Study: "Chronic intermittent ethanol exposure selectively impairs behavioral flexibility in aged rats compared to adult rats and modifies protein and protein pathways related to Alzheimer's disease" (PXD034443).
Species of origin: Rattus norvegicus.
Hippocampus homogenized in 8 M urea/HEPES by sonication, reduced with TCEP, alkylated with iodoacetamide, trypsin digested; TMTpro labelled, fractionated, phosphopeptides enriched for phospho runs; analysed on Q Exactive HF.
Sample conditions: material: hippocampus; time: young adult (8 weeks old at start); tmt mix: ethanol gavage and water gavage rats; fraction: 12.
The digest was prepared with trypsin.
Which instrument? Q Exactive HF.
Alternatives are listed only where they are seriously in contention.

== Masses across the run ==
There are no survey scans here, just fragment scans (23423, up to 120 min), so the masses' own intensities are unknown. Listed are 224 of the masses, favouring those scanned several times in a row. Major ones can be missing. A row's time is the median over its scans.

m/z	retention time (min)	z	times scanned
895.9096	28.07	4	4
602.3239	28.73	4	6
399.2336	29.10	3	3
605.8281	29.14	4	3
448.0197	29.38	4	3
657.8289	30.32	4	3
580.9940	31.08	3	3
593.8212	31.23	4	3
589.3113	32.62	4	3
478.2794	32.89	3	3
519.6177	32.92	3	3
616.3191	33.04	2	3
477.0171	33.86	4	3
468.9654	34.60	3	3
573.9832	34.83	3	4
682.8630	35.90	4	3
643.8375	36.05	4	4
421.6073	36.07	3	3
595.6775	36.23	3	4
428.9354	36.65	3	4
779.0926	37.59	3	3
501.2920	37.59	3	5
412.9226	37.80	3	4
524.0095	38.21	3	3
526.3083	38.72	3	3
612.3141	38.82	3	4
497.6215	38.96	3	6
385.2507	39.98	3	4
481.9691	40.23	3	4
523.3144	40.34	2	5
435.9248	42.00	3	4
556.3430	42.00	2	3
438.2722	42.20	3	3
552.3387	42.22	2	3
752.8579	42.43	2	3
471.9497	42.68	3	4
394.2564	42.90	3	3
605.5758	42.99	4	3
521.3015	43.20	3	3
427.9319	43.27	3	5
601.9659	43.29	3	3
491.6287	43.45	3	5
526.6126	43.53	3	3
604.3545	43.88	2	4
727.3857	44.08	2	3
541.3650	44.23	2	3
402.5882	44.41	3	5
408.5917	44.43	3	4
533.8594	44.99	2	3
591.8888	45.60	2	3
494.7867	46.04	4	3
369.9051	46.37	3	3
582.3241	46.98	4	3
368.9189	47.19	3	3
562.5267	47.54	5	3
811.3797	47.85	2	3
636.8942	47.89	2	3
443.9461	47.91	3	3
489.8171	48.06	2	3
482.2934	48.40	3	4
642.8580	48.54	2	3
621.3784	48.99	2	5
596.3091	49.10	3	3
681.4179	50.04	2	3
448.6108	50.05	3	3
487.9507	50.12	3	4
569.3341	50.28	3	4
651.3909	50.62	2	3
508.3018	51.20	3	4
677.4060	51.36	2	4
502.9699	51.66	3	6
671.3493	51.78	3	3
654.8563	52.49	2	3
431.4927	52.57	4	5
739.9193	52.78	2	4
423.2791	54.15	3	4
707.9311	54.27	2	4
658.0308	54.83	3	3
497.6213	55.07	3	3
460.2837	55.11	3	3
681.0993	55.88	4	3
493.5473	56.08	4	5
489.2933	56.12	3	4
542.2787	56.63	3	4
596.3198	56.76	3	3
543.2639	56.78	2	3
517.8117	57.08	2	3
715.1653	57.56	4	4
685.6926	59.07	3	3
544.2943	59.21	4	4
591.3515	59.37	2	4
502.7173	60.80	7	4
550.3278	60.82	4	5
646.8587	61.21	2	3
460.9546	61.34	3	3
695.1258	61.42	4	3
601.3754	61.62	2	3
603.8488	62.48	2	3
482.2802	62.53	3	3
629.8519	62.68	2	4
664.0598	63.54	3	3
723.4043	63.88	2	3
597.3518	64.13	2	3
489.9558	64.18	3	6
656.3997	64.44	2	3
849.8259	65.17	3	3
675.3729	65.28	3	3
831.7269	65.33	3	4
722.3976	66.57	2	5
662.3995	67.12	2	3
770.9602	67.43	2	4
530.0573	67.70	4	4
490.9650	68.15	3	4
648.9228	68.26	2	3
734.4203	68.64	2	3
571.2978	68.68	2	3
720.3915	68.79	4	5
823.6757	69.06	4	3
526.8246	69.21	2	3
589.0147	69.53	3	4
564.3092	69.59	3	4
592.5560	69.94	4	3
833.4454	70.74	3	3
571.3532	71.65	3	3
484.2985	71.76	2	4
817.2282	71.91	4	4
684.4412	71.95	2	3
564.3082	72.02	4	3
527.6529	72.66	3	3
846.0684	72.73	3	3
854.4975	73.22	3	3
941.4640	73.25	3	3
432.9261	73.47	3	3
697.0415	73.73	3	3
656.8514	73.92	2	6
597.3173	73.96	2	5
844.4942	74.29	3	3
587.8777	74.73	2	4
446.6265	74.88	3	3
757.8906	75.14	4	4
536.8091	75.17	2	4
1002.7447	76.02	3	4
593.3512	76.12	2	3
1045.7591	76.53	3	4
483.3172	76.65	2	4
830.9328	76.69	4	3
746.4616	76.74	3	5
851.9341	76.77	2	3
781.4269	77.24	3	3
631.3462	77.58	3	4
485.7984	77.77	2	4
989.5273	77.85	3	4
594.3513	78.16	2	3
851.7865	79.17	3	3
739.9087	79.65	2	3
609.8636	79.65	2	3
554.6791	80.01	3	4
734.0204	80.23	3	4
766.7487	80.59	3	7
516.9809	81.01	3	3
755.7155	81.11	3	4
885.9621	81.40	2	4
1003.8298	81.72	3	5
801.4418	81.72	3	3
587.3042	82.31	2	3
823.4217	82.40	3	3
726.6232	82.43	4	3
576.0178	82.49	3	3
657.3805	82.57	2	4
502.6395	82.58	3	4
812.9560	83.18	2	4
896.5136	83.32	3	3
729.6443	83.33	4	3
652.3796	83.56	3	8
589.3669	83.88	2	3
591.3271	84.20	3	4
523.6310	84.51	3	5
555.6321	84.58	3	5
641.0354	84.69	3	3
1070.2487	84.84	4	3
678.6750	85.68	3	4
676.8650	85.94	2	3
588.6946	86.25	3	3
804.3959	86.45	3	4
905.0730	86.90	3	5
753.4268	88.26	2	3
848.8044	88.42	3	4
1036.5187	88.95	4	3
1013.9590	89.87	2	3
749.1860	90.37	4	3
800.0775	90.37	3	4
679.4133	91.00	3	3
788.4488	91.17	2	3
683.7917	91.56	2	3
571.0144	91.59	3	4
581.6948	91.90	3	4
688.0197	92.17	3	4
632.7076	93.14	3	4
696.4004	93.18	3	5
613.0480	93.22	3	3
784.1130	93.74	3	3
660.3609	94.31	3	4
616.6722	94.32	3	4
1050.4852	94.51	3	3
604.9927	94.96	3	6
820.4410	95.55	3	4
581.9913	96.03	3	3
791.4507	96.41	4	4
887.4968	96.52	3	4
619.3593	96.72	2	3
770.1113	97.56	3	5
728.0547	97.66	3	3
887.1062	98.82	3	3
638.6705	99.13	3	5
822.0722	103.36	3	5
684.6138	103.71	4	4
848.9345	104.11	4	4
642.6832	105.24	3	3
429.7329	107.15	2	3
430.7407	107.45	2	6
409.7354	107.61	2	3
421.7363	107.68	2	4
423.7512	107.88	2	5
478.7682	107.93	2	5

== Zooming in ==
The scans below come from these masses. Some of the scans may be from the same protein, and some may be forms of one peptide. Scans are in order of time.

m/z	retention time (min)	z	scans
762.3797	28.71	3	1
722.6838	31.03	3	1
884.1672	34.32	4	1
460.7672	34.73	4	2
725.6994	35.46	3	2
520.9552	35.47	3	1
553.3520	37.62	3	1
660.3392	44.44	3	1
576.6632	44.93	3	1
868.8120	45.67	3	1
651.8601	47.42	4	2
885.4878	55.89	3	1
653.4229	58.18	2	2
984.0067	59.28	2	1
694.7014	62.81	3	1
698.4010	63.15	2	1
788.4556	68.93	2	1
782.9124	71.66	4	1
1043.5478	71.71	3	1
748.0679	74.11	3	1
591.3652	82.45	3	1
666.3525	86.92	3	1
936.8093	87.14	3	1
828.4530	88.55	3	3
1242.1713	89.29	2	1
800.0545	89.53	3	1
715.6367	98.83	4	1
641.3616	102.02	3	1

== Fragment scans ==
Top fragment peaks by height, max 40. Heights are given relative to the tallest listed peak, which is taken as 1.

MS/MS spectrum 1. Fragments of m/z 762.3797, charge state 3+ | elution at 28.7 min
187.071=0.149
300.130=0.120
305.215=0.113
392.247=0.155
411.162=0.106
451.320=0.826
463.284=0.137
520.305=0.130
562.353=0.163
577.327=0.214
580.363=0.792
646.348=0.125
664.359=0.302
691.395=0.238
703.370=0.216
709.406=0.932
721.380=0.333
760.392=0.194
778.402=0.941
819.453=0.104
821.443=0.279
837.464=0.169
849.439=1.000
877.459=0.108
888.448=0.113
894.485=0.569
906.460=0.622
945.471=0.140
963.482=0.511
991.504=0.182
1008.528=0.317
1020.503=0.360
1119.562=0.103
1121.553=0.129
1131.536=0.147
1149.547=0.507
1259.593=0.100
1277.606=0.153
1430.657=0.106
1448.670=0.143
Proposed peptide: [+304.2071]-SAGGSGGAGGGEQNGQEEK[+304.2071] - confident
Fragment ions: y1 +K[+304.2071] = 451.320; y2 +E = 580.363; y3 +E = 709.406; y4 +Q = 837.464; y5 +G = 894.485; y6 +N = 1008.528; b1 +[+304.2071]-S = 392.247; b2 +A = 463.284; b3 +G = 520.305; b4 +G = 577.327; b5 +S = 664.359; b6 +G = 721.380; b7 +G = 778.402; b8 +A = 849.439; b9 +G = 906.460; b10 +G = 963.482; b11 +G = 1020.503; b12 +E = 1149.547; b13 +Q = 1277.606; b15 +NG = 1448.670; y2-H2O = 562.353; y3-H2O = 691.395; y4-H2O = 819.453; y5-NH3 = 877.459; y6-NH3 = 991.504; y7-NH3 = 1119.562; b5-H2O = 646.348; b6-H2O = 703.370; b7-H2O = 760.392; b9-H2O = 888.448; b10-H2O = 945.471; b12-H2O = 1131.536; b13-H2O = 1259.593; b15-H2O = 1430.657; a8 = 821.443; a12 = 1121.553; int(GE) = 187.071; int(QNG) = 300.130; cleaved tag = 305.215

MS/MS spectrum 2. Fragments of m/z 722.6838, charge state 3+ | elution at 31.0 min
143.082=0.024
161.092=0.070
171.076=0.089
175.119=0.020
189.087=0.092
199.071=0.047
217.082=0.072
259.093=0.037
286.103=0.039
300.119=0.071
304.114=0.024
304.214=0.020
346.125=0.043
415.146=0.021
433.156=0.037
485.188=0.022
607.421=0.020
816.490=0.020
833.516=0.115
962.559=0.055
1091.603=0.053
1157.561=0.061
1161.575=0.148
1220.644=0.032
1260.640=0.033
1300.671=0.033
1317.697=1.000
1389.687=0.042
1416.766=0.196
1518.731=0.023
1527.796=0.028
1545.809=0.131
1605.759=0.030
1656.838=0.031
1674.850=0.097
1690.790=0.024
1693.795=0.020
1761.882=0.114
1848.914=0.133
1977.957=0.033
Proposed peptide: TSESSEEVPEEEPEK[+304.2071]R - confident
Fragment ions: y1 +R = 175.119; y2 +K[+304.2071] = 607.421; y2++ = 304.214; y4 +PE = 833.516; y5 +E = 962.559; y6 +E = 1091.603; y7 +E = 1220.644; y8 +P = 1317.697; y9 +V = 1416.766; y10 +E = 1545.809; y11 +E = 1674.850; y12 +S = 1761.882; y13 +S = 1848.914; y14 +E = 1977.957; b2 +TS = 189.087; y4-NH3 = 816.490; y8-NH3 = 1300.671; y10-H2O = 1527.796; y11-H2O = 1656.838; b2-H2O = 171.076; b3-H2O = 300.119; a2 = 161.092; int(SE-H2O) = 199.071; int(SE) = 217.082; int(EE) = 259.093; int(SES-H2O) = 286.103; int(SES) = 304.114; int(SEE) = 346.125; int(ESSE) = 433.156; int(PEEE) = 485.188

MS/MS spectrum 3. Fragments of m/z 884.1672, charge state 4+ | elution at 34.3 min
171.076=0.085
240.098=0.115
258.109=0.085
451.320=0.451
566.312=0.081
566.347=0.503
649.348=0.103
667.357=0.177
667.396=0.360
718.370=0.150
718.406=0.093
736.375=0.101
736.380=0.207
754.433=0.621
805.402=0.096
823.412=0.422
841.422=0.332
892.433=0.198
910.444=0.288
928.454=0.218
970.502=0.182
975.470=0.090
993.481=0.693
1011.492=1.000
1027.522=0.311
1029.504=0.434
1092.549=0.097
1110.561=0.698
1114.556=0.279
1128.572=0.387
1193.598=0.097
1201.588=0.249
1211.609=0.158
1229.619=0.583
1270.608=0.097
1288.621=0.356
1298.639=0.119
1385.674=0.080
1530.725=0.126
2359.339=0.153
Proposed peptide: [+304.2071]-SSSTSSSTVTSSAGSEQQNQSSSGSESTDK[+304.2071] - confident
Fragment ions: y1 +K[+304.2071] = 451.320; y2 +D = 566.347; y3 +T = 667.396; y4 +S = 754.433; y6 +SE = 970.502; y7 +G = 1027.522; y8 +S = 1114.556; y9 +S = 1201.588; y10 +S = 1288.621; y12 +NQ = 1530.725; b3 +[+304.2071]-SSS = 566.312; b4 +T = 667.357; b6 +SS = 841.422; b7 +S = 928.454; b8 +T = 1029.504; b9 +V = 1128.572; b10 +T = 1229.619; y10-H2O = 1270.608; b4-H2O = 649.348; b5-H2O = 736.380; b6-H2O = 823.412; b7-H2O = 910.444; b8-H2O = 1011.492; b9-H2O = 1110.561; b10-H2O = 1211.609; b11-H2O = 1298.639; b12-H2O = 1385.674; int(EQ-H2O) = 240.098; int(EQ) = 258.109

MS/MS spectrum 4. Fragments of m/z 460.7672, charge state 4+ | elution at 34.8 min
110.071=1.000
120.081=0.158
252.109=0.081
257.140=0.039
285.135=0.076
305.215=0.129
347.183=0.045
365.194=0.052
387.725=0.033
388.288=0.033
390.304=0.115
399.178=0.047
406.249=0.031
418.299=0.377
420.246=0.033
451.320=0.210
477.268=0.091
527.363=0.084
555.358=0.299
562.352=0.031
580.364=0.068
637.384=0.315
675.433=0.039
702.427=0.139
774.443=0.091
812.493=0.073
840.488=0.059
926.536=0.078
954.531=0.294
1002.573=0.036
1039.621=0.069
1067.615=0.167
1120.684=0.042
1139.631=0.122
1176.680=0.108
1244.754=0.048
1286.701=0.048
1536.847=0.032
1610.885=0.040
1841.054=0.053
Proposed peptide: [+304.2071]-IHFHNLHGEK[+304.2071] - confident
Fragment ions: y1 +K[+304.2071] = 451.320; y2 +E = 580.364; y3 +G = 637.384; y4 +H = 774.443; y4++ = 387.725; b1 +[+304.2071]-I = 418.299; b2 +H = 555.358; b3 +F = 702.427; b4++ +H = 420.246; b5++ +N = 477.268; y2-H2O = 562.352; a1 = 390.304; a2 = 527.363; int(HN) = 252.109; int(HF-CO) = 257.140; int(HF) = 285.135; int(HNL) = 365.194; int(FHN) = 399.178; imm(H) = 110.071; imm(F) = 120.081; cleaved tag = 305.215

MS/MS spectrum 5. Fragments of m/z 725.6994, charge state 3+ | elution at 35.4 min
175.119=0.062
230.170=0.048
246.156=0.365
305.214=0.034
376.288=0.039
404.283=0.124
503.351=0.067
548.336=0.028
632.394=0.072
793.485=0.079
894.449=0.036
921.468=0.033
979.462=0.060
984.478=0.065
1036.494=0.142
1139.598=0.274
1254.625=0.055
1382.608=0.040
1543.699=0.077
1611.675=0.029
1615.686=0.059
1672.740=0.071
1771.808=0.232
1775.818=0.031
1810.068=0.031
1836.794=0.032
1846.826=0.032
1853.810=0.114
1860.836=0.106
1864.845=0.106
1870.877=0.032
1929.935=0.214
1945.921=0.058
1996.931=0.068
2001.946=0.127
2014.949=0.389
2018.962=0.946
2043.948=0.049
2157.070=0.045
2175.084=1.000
Proposed peptide: [+304.2071]-VVEC[+57.0215]EDGSSDK[+304.2071]DAR - confident
Fragment ions: y1 +R = 175.119; y2 +A = 246.156; y4 +K[+304.2071]D = 793.485; y8 = 1139.598; y9 +D = 1254.625; y11 +C[+57.0215]E = 1543.699; y12 +E = 1672.740; y13 +V = 1771.808; b1 +[+304.2071]-V = 404.283; b2 +V = 503.351; b3 +E = 632.394; b5 +C[+57.0215]E = 921.468; b6 +D = 1036.494; b10 = 1382.608; b12 +K[+304.2071]D = 1929.935; a1 = 376.288; precursor = 2175.084; cleaved tag = 305.214

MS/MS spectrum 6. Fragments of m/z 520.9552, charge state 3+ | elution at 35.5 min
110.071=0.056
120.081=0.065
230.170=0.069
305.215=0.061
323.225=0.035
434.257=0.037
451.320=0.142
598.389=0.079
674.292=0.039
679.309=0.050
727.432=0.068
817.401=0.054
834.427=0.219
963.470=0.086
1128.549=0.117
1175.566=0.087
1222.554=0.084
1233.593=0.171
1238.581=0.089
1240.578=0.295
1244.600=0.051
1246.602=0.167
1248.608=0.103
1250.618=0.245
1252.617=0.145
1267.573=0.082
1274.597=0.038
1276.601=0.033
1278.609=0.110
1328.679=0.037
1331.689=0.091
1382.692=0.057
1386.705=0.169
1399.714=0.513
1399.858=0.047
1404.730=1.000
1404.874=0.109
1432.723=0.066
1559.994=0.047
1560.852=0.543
Proposed peptide: [+304.2071]-EREDEFK[+304.2071] - probable
Fragment ions: y1 +K[+304.2071] = 451.320; y2 +F = 598.389; y3 +E = 727.432; b1 +[+304.2071]-E = 434.257; b4 +RED = 834.427; b5 +E = 963.470; b4-NH3 = 817.401; precursor = 1560.852; imm(F) = 120.081; cleaved tag = 305.215

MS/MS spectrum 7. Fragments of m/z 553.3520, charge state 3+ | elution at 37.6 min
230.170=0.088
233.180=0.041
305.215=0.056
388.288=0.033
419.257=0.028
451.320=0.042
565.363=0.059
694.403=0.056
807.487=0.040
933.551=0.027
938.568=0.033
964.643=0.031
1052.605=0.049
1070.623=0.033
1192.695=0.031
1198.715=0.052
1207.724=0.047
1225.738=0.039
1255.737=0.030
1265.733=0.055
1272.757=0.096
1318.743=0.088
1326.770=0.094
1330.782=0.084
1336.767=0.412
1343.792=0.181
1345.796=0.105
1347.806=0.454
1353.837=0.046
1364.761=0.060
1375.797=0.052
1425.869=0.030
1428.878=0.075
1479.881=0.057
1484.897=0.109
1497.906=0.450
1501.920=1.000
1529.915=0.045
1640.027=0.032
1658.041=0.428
Proposed peptide: [+304.2071]-NK[+304.2071]LSS[-18.0106]SK[+304.2071] - unlikely; or [+304.2071]-NK[+304.2071]LSSS[-18.0106]K[+304.2071] - unlikely; or [+304.2071]-NK[+304.2071]LS[-18.0106]SSK[+304.2071] - unlikely
Fragment ions, assuming the first: y1 +K[+304.2071] = 451.320; y4 +SS[-18.0106]S = 694.403; y5 +L = 807.487; b1 +[+304.2071]-N = 419.257; b3 +K[+304.2071]L = 964.643; b6 +SS[-18.0106]S = 1207.724; precursor = 1658.041; cleaved tag = 305.215

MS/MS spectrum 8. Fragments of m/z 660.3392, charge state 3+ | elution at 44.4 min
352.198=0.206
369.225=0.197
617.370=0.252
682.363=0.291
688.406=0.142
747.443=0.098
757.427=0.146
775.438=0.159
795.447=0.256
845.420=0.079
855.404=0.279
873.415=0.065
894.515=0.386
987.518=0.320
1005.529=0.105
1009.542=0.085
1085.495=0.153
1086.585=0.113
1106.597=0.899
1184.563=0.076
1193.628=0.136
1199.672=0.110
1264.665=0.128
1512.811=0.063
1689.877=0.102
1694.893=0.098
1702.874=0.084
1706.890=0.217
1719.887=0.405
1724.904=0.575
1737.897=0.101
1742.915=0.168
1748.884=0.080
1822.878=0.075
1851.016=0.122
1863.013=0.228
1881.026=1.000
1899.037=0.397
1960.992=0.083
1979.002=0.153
Proposed peptide: [+304.2071]-RSS[+79.9663]ASPDVLQGQPPR - possible; or [+304.2071]-RS[+79.9663]SASPDVLQGQPPR - possible
Fragment ions, assuming the first: y3 +PPR = 369.225; y6 +QGQ = 682.363; y7 +L = 795.447; y8 +V = 894.515; y9 +D = 1009.542; y10 +P = 1106.597; y11 +S = 1193.628; y12 +A = 1264.665; b5 = 873.415; b7 +PD = 1085.495; b8 +V = 1184.563; y3-NH3 = 352.198; b3-H3PO4 = 617.370; b4-H3PO4 = 688.406; b5-H3PO4 = 775.438; b5-H2O = 855.404; b7-H3PO4 = 987.518; b8-H3PO4 = 1086.585; b9-H3PO4 = 1199.672; b12-H3PO4 = 1512.811; b13-H2O++ = 845.420; precursor = 1979.002

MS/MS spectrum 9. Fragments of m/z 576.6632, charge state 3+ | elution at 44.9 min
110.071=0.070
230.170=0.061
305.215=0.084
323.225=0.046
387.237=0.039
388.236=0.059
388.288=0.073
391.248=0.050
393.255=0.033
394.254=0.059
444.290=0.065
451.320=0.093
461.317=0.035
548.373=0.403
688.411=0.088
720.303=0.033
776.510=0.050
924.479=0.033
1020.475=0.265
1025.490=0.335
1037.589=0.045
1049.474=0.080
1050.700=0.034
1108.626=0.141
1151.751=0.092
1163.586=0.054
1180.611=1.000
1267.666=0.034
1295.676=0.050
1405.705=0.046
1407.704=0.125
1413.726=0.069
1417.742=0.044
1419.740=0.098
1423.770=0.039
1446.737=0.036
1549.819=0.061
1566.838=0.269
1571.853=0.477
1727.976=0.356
Proposed peptide: [+304.2071]-RPFVTC[+57.0215]DPK[+304.2071] - confident
Fragment ions: y1 +K[+304.2071] = 451.320; y2 +P = 548.373; y5 +TC[+57.0215]D = 924.479; y8 +PFV = 1267.666; b1 +[+304.2071]-R = 461.317; b7 = 1180.611; b3-NH3 = 688.411; b7-NH3 = 1163.586; precursor = 1727.976; int(PFVTC[+57.0215]D) = 720.303; cleaved tag = 305.215

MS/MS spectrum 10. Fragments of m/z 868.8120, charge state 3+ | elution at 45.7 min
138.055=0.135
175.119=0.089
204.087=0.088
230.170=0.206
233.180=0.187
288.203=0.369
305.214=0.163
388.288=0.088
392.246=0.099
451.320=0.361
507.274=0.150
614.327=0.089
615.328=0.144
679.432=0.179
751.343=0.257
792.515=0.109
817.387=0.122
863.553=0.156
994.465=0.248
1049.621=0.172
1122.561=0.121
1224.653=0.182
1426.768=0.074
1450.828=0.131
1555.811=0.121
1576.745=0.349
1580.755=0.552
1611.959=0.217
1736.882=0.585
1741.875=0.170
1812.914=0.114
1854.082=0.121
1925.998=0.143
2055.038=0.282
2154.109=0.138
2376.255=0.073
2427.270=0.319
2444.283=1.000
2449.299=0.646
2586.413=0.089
Proposed peptide: [+304.2071]-SNPLYTDM[+15.9949]RLTELAEVK[+304.2071] - unlikely
Fragment ions: y1 +K[+304.2071] = 451.320; y3 +EV = 679.432; y5 +LA = 863.553; b1 +[+304.2071]-S = 392.246; b12 = 1741.875; b14 +LA = 1925.998; b15 +E = 2055.038; b16 +V = 2154.109; cleaved tag = 305.214

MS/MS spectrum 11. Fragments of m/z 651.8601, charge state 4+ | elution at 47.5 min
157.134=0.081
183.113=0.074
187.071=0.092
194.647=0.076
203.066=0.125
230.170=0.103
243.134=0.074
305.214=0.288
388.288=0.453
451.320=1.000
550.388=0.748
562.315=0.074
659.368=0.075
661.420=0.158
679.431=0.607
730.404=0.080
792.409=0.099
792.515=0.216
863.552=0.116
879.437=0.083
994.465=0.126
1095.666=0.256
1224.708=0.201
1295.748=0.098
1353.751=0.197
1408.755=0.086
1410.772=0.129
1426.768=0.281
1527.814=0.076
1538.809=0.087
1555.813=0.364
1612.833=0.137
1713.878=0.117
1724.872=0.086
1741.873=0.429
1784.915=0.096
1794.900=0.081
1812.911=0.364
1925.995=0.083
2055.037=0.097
Proposed peptide: [+304.2071]-SNPLYTDM[+15.9949]RLTELAEVK[+304.2071] - likely; or [+304.2071]-SNPLYTDM[+15.9949]RLTEALEVK[+304.2071] - unlikely
Fragment ions, assuming the first: y1 +K[+304.2071] = 451.320; y2 +V = 550.388; y3 +E = 679.431; y5 +LA = 863.552; b11 = 1612.833; b12 +E = 1741.873; b14 +LA = 1925.995; b15 +E = 2055.037; y3-H2O = 661.420; a12 = 1713.878; int(EL) = 243.134; cleaved tag = 305.214

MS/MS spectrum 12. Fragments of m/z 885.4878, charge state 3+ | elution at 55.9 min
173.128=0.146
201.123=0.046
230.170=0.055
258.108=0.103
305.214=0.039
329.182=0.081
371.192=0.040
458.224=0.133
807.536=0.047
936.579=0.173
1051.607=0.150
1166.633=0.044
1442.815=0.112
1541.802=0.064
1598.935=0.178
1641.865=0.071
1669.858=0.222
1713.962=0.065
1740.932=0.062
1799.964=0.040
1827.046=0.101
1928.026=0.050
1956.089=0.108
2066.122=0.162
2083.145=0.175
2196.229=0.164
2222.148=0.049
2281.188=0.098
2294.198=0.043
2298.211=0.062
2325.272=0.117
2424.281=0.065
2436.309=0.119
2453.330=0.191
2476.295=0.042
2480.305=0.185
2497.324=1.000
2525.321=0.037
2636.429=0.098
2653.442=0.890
Proposed peptide: SIQEIQELDK[+304.2071]DDESLRK[+304.2071] - confident
Fragment ions: y4 = 807.536; y5 +E = 936.579; y6 +D = 1051.607; y7 +D = 1166.633; y8 +K[+304.2071] = 1598.935; y9 +D = 1713.962; y10 +L = 1827.046; y11 +E = 1956.089; b2 +SI = 201.123; b3 +Q = 329.182; b4 +E = 458.224; y12-H2O = 2066.122; y15-H2O = 2436.309; a2 = 173.128; int(IQE) = 371.192; cleaved tag = 305.214

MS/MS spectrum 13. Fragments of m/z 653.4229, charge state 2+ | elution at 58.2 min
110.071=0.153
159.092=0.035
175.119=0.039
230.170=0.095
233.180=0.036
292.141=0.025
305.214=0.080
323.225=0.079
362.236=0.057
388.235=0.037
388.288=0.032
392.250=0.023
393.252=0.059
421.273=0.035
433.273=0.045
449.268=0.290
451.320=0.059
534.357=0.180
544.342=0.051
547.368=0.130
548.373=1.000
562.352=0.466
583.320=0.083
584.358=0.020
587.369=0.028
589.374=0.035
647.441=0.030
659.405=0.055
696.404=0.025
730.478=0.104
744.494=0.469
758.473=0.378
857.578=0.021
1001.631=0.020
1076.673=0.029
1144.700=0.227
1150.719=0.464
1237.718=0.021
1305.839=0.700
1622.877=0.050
Proposed peptide: [+304.2071]-GSIPVPK[+304.2071] - confident
Fragment ions: y1 +K[+304.2071] = 451.320; y2 +P = 548.373; y3 +V = 647.441; y4 +P = 744.494; y5 +I = 857.578; b1 +[+304.2071]-G = 362.236; b2 +S = 449.268; b3 +I = 562.352; b4 +P = 659.405; b5 +V = 758.473; b3-H2O = 544.342; a2 = 421.273; a3 = 534.357; a5 = 730.478; precursor = 1305.839; cleaved tag = 305.214

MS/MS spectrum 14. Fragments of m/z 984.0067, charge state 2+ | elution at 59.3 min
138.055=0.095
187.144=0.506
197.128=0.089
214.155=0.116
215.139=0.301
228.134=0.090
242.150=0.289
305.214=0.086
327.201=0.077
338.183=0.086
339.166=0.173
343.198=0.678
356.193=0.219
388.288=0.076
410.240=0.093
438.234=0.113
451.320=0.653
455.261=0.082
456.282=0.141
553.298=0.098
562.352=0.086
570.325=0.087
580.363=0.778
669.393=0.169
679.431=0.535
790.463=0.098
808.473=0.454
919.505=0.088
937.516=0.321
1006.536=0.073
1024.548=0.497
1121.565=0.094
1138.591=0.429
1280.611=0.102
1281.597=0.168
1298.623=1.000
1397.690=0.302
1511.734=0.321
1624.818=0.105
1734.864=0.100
Proposed peptide: TIQLNVC[+57.0215]NSEEVEK[+304.2071] - confident
Fragment ions: y1 +K[+304.2071] = 451.320; y2 +E = 580.363; y3 +V = 679.431; y4 +E = 808.473; y5 +E = 937.516; y6 +S = 1024.548; y7 +N = 1138.591; y8 +C[+57.0215] = 1298.623; y9 +V = 1397.690; y10 +N = 1511.734; y11 +L = 1624.818; b2 +TI = 215.139; b3 +Q = 343.198; b4 +L = 456.282; b5 +N = 570.325; b6 +V = 669.393; y2-H2O = 562.352; y4-H2O = 790.463; y5-H2O = 919.505; y6-H2O = 1006.536; y7-NH3 = 1121.565; y8-H2O = 1280.611; y8-NH3 = 1281.597; y12-H2O = 1734.864; b2-H2O = 197.128; b5-NH3 = 553.298; a2 = 187.144; int(IQ-CO) = 214.155; int(LN) = 228.134; int(IQ) = 242.150; int(LNV) = 327.201; int(QLN) = 356.193; int(QLNV) = 455.261; cleaved tag = 305.214

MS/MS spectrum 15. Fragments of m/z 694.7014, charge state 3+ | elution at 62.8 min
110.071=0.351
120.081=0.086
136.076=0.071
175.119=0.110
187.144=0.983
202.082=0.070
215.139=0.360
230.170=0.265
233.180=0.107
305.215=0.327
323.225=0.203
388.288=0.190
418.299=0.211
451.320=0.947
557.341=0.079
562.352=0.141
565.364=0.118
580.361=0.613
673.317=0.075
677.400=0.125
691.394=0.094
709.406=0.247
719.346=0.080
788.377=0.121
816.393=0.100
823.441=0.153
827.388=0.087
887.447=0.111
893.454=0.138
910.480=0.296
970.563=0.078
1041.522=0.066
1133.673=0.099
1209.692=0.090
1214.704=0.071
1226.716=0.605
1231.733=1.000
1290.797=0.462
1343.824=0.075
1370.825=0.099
Proposed peptide: TILGSSDNVATLSNEEK[+304.2071] - confident
Fragment ions: y1 +K[+304.2071] = 451.320; y2 +E = 580.361; y3 +E = 709.406; y4 +N = 823.441; y5 +S = 910.480; b2 +TI = 215.139; b8 = 788.377; b9 +V = 887.447; y2-H2O = 562.352; y3-H2O = 691.394; y5-NH3 = 893.454; b11-H2O = 1041.522; a2 = 187.144; int(SN) = 202.082; cleaved tag = 305.215

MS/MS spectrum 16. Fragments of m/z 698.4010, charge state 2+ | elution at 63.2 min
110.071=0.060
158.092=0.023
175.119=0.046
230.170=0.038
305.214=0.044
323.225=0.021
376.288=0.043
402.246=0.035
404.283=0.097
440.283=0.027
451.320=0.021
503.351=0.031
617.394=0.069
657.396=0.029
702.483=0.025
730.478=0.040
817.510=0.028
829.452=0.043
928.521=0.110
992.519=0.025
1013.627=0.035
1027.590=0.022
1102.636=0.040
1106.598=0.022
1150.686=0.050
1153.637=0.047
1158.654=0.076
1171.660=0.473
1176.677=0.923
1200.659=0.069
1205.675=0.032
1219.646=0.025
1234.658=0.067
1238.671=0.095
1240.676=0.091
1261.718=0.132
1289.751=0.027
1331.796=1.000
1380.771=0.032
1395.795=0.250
Proposed peptide: [+304.2071]-VVNISSM[+15.9949]LGR - probable
Fragment ions: y1 +R = 175.119; y9 = 992.519; b1 +[+304.2071]-V = 404.283; b2 +V = 503.351; b3 +N = 617.394; b4 +I = 730.478; b5 +S = 817.510; y1-NH3 = 158.092; y8-CH4SO = 829.452; y9-CH4SO = 928.521; a1 = 376.288; a4 = 702.483; precursor = 1395.795; cleaved tag = 305.214

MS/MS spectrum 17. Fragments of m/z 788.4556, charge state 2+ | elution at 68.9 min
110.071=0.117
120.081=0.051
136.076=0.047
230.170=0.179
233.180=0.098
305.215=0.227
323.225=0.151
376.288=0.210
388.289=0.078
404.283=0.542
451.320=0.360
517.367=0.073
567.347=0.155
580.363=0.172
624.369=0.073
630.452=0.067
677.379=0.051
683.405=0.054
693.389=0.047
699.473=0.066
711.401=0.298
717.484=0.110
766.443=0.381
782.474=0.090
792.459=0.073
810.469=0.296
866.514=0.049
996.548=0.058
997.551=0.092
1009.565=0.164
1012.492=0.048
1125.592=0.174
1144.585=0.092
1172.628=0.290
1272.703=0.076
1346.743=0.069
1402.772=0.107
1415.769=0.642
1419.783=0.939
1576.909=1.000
Proposed peptide: [+304.2071]-VYGSVWEK[+304.2071] - confident
Fragment ions: y1 +K[+304.2071] = 451.320; y2 +E = 580.363; y3 +W = 766.443; y6 +GSV = 1009.565; y7 +Y = 1172.628; b1 +[+304.2071]-V = 404.283; b2 +Y = 567.347; b3 +G = 624.369; b4 +S = 711.401; b5 +V = 810.469; b6 +W = 996.548; b7 +E = 1125.592; b4-H2O = 693.389; b5-H2O = 792.459; a1 = 376.288; a4 = 683.405; a5 = 782.474; imm(Y) = 136.076; cleaved tag = 305.215

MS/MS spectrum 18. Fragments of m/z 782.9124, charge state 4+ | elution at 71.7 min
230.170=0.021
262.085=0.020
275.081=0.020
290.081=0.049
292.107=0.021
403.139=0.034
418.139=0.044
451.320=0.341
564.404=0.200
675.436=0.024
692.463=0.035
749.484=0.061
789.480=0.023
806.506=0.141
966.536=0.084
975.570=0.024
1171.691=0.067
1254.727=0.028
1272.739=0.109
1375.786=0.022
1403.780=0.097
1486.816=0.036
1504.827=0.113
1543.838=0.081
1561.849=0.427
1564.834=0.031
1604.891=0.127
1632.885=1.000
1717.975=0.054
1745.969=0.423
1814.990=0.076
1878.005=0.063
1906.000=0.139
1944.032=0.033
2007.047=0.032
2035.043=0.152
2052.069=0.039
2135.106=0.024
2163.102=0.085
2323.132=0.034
Proposed peptide: [+304.2071]-GNVRPFPVTMTGAIC[+57.0215]EQC[+57.0215]GGQIK[+304.2071] - confident
Fragment ions: y1 +K[+304.2071] = 451.320; y2 +I = 564.404; y3 +Q = 692.463; y4 +G = 749.484; y5 +G = 806.506; y6 +C[+57.0215] = 966.536; b6 = 975.570; b8 +PV = 1171.691; b9 +T = 1272.739; b10 +M = 1403.780; b11 +T = 1504.827; b12 +G = 1561.849; b13 +A = 1632.885; b14 +I = 1745.969; b15 +C[+57.0215] = 1906.000; b16 +E = 2035.043; b17 +Q = 2163.102; b18 +C[+57.0215] = 2323.132; y3-NH3 = 675.436; y5-NH3 = 789.480; b9-H2O = 1254.727; b11-H2O = 1486.816; b12-H2O = 1543.838; a10 = 1375.786; a13 = 1604.891; a14 = 1717.975; a15 = 1878.005; a16 = 2007.047; a17 = 2135.106; int(C[+57.0215]E-CO) = 262.085; int(C[+57.0215]GG) = 275.081; int(C[+57.0215]E) = 290.081; int(QC[+57.0215]GG) = 403.139; int(C[+57.0215]EQ) = 418.139

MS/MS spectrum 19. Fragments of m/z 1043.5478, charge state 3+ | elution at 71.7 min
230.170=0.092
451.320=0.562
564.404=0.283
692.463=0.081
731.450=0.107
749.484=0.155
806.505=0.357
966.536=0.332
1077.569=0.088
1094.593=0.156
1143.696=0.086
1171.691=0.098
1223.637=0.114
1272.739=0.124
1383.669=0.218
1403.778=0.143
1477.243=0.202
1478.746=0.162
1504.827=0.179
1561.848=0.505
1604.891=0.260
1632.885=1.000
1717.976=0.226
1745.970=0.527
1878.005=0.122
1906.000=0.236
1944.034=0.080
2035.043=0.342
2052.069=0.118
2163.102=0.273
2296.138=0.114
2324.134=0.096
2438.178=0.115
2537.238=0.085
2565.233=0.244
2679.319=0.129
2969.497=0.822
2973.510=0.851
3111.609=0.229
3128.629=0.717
The same neutral mass as scan 18, at another charge and at about the same time. Recurring here: scan 18's b16, b17, y1, y2, y3, y4, y5 and y6.
Proposed peptide: [+304.2071]-GNVRPFPVTMTGAIC[+57.0215]EQC[+57.0215]GGQIK[+304.2071] - confident
Fragment ions: y1 +K[+304.2071] = 451.320; y2 +I = 564.404; y3 +Q = 692.463; y4 +G = 749.484; y5 +G = 806.505; y6 +C[+57.0215] = 966.536; y7 +Q = 1094.593; y8 +E = 1223.637; y9 +C[+57.0215] = 1383.669; b4 = 731.450; b8 = 1171.691; b9 +T = 1272.739; b10 +M = 1403.778; b11 +T = 1504.827; b12 +G = 1561.848; b13 +A = 1632.885; b14 +I = 1745.970; b15 +C[+57.0215] = 1906.000; b16 +E = 2035.043; b17 +Q = 2163.102; b21 = 2565.233; y7-NH3 = 1077.569; y10-H2O = 1478.746; a8 = 1143.696; a13 = 1604.891; a14 = 1717.976; a15 = 1878.005; a21 = 2537.238; precursor = 3128.629

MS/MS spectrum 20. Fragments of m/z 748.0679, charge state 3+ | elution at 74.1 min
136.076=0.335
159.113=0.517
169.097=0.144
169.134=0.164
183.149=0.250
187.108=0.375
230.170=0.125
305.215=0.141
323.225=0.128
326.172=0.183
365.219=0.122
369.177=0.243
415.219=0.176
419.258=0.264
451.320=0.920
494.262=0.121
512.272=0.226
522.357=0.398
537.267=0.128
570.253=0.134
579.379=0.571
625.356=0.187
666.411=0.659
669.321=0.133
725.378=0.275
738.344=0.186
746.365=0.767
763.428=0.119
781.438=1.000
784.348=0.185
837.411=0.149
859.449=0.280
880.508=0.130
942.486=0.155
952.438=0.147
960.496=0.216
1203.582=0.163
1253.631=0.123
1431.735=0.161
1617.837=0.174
Proposed peptide: SVIDPIPAPVGDSNVDSGAK[+304.2071] - confident
Fragment ions: y1 +K[+304.2071] = 451.320; y2 +A = 522.357; y3 +G = 579.379; y4 +S = 666.411; y5 +D = 781.438; y6 +V = 880.508; y10 = 1253.631; y12++ +PV = 725.378; y14 +PA = 1617.837; b2 +SV = 187.108; b4 +ID = 415.219; b5 +P = 512.272; b6 +I = 625.356; y5-H2O = 763.428; y12-H2O = 1431.735; b2-H2O = 169.097; b5-H2O = 494.262; a2 = 159.113; int(IDP) = 326.172; int(PAPV) = 365.219; int(PVGD) = 369.177; int(PAPVGD) = 537.267; int(PVGDSN) = 570.253; cleaved tag = 305.215

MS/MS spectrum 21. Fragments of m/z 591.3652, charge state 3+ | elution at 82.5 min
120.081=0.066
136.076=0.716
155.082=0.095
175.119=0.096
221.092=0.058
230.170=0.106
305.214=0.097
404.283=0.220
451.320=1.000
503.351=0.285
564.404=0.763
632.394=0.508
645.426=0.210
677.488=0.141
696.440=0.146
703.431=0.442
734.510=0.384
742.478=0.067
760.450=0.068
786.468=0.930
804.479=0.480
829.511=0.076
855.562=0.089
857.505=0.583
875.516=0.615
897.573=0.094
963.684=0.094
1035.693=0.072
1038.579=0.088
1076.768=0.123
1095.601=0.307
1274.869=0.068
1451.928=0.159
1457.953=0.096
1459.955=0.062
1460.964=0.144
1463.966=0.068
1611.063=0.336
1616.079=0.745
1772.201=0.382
Proposed peptide: [+304.2071]-VVEATAYGLIK[+304.2071] - confident
Fragment ions: y1 +K[+304.2071] = 451.320; y2 +I = 564.404; y3 +L = 677.488; y4 +G = 734.510; y5 +Y = 897.573; b1 +[+304.2071]-V = 404.283; b2 +V = 503.351; b3 +E = 632.394; b4 +A = 703.431; b5 +T = 804.479; b6 +A = 875.516; b7 +Y = 1038.579; b8 +G = 1095.601; b5-H2O = 786.468; b6-H2O = 857.505; int(YG) = 221.092; imm(Y) = 136.076; cleaved tag = 305.214

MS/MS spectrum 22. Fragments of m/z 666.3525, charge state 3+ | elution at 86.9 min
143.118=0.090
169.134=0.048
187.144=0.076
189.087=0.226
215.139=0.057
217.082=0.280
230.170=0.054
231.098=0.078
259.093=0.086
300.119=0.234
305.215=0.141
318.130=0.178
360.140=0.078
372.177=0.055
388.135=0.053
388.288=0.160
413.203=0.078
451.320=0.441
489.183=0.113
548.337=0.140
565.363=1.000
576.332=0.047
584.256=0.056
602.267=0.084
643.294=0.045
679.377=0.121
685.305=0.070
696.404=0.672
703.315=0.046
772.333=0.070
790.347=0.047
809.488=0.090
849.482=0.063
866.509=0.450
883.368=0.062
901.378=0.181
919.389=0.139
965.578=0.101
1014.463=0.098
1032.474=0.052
Proposed peptide: SETITEEELVGLMNK[+304.2071] - confident
Fragment ions: y1 +K[+304.2071] = 451.320; y2 +N = 565.363; y3 +M = 696.404; y4 +L = 809.488; y5 +G = 866.509; y6 +V = 965.578; b2 +SE = 217.082; b3 +T = 318.130; b7 = 790.347; b8 +E = 919.389; b9 +L = 1032.474; y2-NH3 = 548.337; y3-NH3 = 679.377; y5-NH3 = 849.482; b3-H2O = 300.119; b4-H2O = 413.203; b6-H2O = 643.294; b7-H2O = 772.333; b8-H2O = 901.378; b9-H2O = 1014.463; a2 = 189.087; int(TI-CO) = 187.144; int(TI) = 215.139; int(ET) = 231.098; int(EE) = 259.093; int(TEE) = 360.140; int(EEL) = 372.177; int(EEE) = 388.135; int(TEEE) = 489.183; cleaved tag = 305.215

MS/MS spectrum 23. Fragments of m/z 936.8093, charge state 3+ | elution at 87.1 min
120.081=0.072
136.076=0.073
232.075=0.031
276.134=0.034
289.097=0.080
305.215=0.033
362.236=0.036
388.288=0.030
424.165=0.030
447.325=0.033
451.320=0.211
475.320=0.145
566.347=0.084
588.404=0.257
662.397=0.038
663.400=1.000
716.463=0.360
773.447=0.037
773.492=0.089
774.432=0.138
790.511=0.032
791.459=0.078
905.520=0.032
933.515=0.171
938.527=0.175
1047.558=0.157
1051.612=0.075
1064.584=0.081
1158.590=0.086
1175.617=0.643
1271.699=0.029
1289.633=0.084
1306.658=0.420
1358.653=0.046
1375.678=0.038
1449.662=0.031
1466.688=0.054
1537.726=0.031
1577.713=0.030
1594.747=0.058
Proposed peptide: [+304.2071]-GILQGC[+57.0215]NQMC[+57.0215]AGYLFQPDK[+304.2071] - confident
Fragment ions: y1 +K[+304.2071] = 451.320; y2 +D = 566.347; y3 +P = 663.400; y4 +Q = 791.459; y5 +F = 938.527; y6 +L = 1051.612; y8 +GY = 1271.699; b1 +[+304.2071]-G = 362.236; b2 +I = 475.320; b3 +L = 588.404; b4 +Q = 716.463; b5 +G = 773.492; b6 +C[+57.0215] = 933.515; b7 +N = 1047.558; b8 +Q = 1175.617; b9 +M = 1306.658; b10 +C[+57.0215] = 1466.688; b11 +A = 1537.726; b12 +G = 1594.747; y4-H2O = 773.447; y4-NH3 = 774.432; b8-NH3 = 1158.590; b9-NH3 = 1289.633; b10-NH3 = 1449.662; b12-NH3 = 1577.713; a2 = 447.325; a6 = 905.520; int(C[+57.0215]A) = 232.075; int(FQ) = 276.134; int(C[+57.0215]AG) = 289.097; imm(F) = 120.081; imm(Y) = 136.076; cleaved tag = 305.215

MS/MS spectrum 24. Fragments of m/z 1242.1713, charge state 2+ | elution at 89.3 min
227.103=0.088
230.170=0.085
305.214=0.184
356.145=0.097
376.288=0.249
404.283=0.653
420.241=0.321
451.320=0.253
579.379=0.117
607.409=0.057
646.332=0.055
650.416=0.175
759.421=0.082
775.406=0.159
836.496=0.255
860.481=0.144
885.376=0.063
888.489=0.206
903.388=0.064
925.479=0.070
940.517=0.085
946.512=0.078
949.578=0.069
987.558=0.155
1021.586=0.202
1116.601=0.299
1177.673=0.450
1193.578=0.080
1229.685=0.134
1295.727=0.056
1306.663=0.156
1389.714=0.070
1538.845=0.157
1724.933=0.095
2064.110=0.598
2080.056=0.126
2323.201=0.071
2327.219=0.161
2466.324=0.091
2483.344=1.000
Proposed peptide: [+304.2071]-VPAGTTDC[+57.0215]SLPMIWAQK[+304.2071] - confident
Fragment ions: y1 +K[+304.2071] = 451.320; y2 +Q = 579.379; y3 +A = 650.416; y4 +W = 836.496; y5 +I = 949.578; y7 +PM = 1177.673; y16 = 2080.056; b1 +[+304.2071]-V = 404.283; b7 = 946.512; b9 +C[+57.0215]S = 1193.578; b10 +L = 1306.663; a1 = 376.288; precursor = 2483.344; cleaved tag = 305.214

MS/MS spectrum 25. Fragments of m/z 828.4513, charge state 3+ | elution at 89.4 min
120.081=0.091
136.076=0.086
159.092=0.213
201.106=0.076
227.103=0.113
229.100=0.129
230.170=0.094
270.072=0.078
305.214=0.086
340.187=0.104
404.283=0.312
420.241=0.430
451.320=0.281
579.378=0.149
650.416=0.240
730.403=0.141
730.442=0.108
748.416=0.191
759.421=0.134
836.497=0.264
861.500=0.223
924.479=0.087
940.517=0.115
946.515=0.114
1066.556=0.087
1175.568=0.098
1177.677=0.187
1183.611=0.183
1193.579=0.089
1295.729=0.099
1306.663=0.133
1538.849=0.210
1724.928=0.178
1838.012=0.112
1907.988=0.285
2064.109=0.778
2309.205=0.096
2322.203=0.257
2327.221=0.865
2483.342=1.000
Same neutral mass as scan 24, at another charge and at about the same time. The peaks in common include scan 24's b7, b9, b10, y1, y2, y3, y4 and y7.
Proposed peptide: [+304.2071]-VPAGTTDC[+57.0215]SLPMIWAQK[+304.2071] - confident
Fragment ions: y1 +K[+304.2071] = 451.320; y2 +Q = 579.378; y3 +A = 650.416; y4 +W = 836.497; y7 +PMI = 1177.677; b1 +[+304.2071]-V = 404.283; b5 = 730.442; b7 +TD = 946.515; b9 +C[+57.0215]S = 1193.579; b10 +L = 1306.663; b9-H2O = 1175.568; precursor = 2483.342; imm(W) = 159.092; cleaved tag = 305.214

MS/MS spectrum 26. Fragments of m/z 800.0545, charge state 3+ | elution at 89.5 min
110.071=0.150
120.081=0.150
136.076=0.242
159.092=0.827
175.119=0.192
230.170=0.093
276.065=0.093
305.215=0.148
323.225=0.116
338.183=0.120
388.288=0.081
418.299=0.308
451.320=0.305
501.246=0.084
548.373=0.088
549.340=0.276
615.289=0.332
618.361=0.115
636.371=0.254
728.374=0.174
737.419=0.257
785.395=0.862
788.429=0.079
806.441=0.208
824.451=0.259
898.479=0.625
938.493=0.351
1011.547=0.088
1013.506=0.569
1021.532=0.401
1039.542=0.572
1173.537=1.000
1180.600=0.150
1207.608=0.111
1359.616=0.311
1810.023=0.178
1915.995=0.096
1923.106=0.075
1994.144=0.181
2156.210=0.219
Proposed peptide: [+304.2071]-LMSTSNTWC[+57.0215]DLGINYYR - confident
Fragment ions: y1 +R = 175.119; y2 +Y = 338.183; y3 +Y = 501.246; y4 +N = 615.289; y5 +I = 728.374; y6 +G = 785.395; y7 +L = 898.479; y8 +D = 1013.506; y9 +C[+57.0215] = 1173.537; y10 +W = 1359.616; b1 +[+304.2071]-L = 418.299; b2 +M = 549.340; b3 +S = 636.371; b4 +T = 737.419; b5 +S = 824.451; b6 +N = 938.493; b7 +T = 1039.542; b3-H2O = 618.361; b5-H2O = 806.441; b7-H2O = 1021.532; b8-H2O = 1207.608; a7 = 1011.547; int(C[+57.0215]D) = 276.065; imm(Y) = 136.076; imm(W) = 159.092; cleaved tag = 305.215

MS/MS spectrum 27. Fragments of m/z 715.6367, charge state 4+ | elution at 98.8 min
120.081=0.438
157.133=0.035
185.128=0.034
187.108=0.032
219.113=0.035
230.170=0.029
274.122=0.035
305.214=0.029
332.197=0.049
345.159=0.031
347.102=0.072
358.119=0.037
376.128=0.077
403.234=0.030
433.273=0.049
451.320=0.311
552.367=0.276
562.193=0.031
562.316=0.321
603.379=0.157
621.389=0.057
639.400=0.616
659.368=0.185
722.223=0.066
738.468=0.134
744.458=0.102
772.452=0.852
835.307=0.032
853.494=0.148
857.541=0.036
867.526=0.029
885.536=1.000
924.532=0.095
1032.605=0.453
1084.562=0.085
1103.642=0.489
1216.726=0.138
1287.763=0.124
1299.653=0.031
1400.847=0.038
Proposed peptide: [+304.2071]-QEPLLFALAIC[+57.0215]SQC[+57.0215]ADVSTK[+304.2071] - confident
Fragment ions: y1 +K[+304.2071] = 451.320; y2 +T = 552.367; y3 +S = 639.400; y4 +V = 738.468; y5 +D = 853.494; y6 +A = 924.532; y7 +C[+57.0215] = 1084.562; y9 +SQ = 1299.653; b1 +[+304.2071]-Q = 433.273; b2 +E = 562.316; b3 +P = 659.368; b4 +L = 772.452; b5 +L = 885.536; b6 +F = 1032.605; b7 +A = 1103.642; b8 +L = 1216.726; b9 +A = 1287.763; b10 +I = 1400.847; y3-H2O = 621.389; b5-H2O = 867.526; a4 = 744.458; a5 = 857.541; int(AL-CO) = 157.133; int(AL) = 185.128; int(VS) = 187.108; int(FA) = 219.113; int(IC[+57.0215]) = 274.122; int(LFA) = 332.197; int(AIC[+57.0215]) = 345.159; int(C[+57.0215]AD) = 347.102; int(C[+57.0215]SQ-H2O) = 358.119; int(C[+57.0215]SQ) = 376.128; int(FALA) = 403.234; imm(F) = 120.081; cleaved tag = 305.214

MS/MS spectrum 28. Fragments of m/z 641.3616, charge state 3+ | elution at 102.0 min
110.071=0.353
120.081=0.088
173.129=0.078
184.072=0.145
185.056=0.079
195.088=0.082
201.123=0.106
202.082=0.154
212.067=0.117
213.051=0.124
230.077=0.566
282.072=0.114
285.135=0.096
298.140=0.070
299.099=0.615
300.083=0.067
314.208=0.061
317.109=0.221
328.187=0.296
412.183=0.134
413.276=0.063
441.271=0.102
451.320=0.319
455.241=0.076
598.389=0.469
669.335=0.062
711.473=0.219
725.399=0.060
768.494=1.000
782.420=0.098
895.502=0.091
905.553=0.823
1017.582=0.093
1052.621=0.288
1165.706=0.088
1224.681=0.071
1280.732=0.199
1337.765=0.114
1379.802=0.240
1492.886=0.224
Proposed peptide: NDSIIVDIFHGLFK[+304.2071] - confident
Fragment ions: y1 +K[+304.2071] = 451.320; y2 +F = 598.389; y3 +L = 711.473; y4 +G = 768.494; y5 +H = 905.553; y6 +F = 1052.621; y7 +I = 1165.706; y8 +D = 1280.732; y9 +V = 1379.802; y10 +I = 1492.886; b2 +ND = 230.077; b3 +S = 317.109; b2-H2O = 212.067; b2-NH3 = 213.051; b3-H2O = 299.099; b3-NH3 = 300.083; b4-H2O = 412.183; a2 = 202.082; int(SI-CO) = 173.129; int(HG) = 195.088; int(SI) = 201.123; int(FH) = 285.135; int(SII) = 314.208; int(IVD) = 328.187; int(SIIV) = 413.276; int(IIVD) = 441.271; int(IFHG) = 455.241; imm(H) = 110.071; imm(F) = 120.081

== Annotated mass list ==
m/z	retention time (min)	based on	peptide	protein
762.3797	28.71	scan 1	[+304.2071]-SAGGSGGAGGGEQNGQEEK[+304.2071]	Smad2
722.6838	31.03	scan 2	TSESSEEVPEEEPEK[+304.2071]R	Fam169a
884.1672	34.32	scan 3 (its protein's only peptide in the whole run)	[+304.2071]-SSSTSSSTVTSSAGSEQQNQSSSGSESTDK[+304.2071]	RING1 and YY1 binding protein (A0ABK0M3Z6) (rests on one peptide)
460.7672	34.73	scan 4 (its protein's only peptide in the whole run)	[+304.2071]-IHFHNLHGEK[+304.2071]	Rdh11 (rests on one peptide)
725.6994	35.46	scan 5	[+304.2071]-VVEC[+57.0215]EDGSSDK[+304.2071]DAR	Fam169a
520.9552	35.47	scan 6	[+304.2071]-EREDEFK[+304.2071]	Mitochondrial fission regulator (Q7TP73)
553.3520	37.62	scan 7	[+304.2071]-NK[+304.2071]LSS[-18.0106]SK[+304.2071] (only a guess)	Usp32, if the peptide is right
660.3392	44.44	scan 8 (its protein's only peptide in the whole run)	[+304.2071]-RSS[+79.9663]ASPDVLQGQPPR (site uncertain)	Ube2j1 (rests on one peptide)
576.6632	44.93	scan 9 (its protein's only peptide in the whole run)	[+304.2071]-RPFVTC[+57.0215]DPK[+304.2071]	Dbh (rests on one peptide)
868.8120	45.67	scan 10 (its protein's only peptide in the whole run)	[+304.2071]-SNPLYTDM[+15.9949]RLTELAEVK[+304.2071] (only a guess)	Minar1, if the peptide is right (rests on one peptide)
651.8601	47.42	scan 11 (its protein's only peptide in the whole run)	[+304.2071]-SNPLYTDM[+15.9949]RLTELAEVK[+304.2071] (uncertain)	Minar1, if the peptide is right (rests on one peptide)
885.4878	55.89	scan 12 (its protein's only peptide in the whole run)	SIQEIQELDK[+304.2071]DDESLRK[+304.2071]	Arhgdia (rests on one peptide)
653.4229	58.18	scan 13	[+304.2071]-GSIPVPK[+304.2071]	Prickle2
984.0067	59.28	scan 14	TIQLNVC[+57.0215]NSEEVEK[+304.2071]	Bdh1
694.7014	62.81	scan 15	TILGSSDNVATLSNEEK[+304.2071]	Fam169a
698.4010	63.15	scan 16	[+304.2071]-VVNISSM[+15.9949]LGR	Bdh1
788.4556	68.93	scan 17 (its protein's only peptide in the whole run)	[+304.2071]-VYGSVWEK[+304.2071]	Samd8 (rests on one peptide)
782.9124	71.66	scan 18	[+304.2071]-GNVRPFPVTMTGAIC[+57.0215]EQC[+57.0215]GGQIK[+304.2071]	Prickle2
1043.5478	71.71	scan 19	[+304.2071]-GNVRPFPVTMTGAIC[+57.0215]EQC[+57.0215]GGQIK[+304.2071]	Prickle2
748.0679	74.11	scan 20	SVIDPIPAPVGDSNVDSGAK[+304.2071]	Pak2
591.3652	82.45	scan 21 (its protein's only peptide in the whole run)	[+304.2071]-VVEATAYGLIK[+304.2071]	Kit (rests on one peptide)
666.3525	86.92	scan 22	SETITEEELVGLMNK[+304.2071]	Cbr1
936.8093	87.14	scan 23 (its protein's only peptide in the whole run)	[+304.2071]-GILQGC[+57.0215]NQMC[+57.0215]AGYLFQPDK[+304.2071]	Gad1 (rests on one peptide)
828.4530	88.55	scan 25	[+304.2071]-VPAGTTDC[+57.0215]SLPMIWAQK[+304.2071]	Ro60
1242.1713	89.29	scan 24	[+304.2071]-VPAGTTDC[+57.0215]SLPMIWAQK[+304.2071]	Ro60
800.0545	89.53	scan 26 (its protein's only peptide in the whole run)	[+304.2071]-LMSTSNTWC[+57.0215]DLGINYYR	Skic3 (rests on one peptide)
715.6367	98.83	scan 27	[+304.2071]-QEPLLFALAIC[+57.0215]SQC[+57.0215]ADVSTK[+304.2071]	Ro60
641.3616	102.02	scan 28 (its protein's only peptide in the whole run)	NDSIIVDIFHGLFK[+304.2071]	Usp15 (rests on one peptide)

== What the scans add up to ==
- Scans 2, 5 and 15: 3 peptides of Family with sequence similarity 169, member A (Fam169a, A0A8I6G2A6). These scans cover residues 376-405 and 520-536 of its 666 residues.
- Scans 13, 18 and 19: 2 peptides of Prickle planar cell polarity protein 2 (Prickle2, A0ABK0LLG8). These scans cover residues 116-138 and 496-502 of its 847 residues.
- Scans 14 and 16: 2 peptides of D-beta-hydroxybutyrate dehydrogenase, mitochondrial (Bdh1, P29147). These scans cover residues 109-122 and 190-199 of its 343 residues.
- Scans 24, 25 and 27: 2 peptides of Ro60, Y RNA binding protein (Ro60, A0ABK0LK12). These scans cover residues 110-129 and 461-477 of its 559 residues.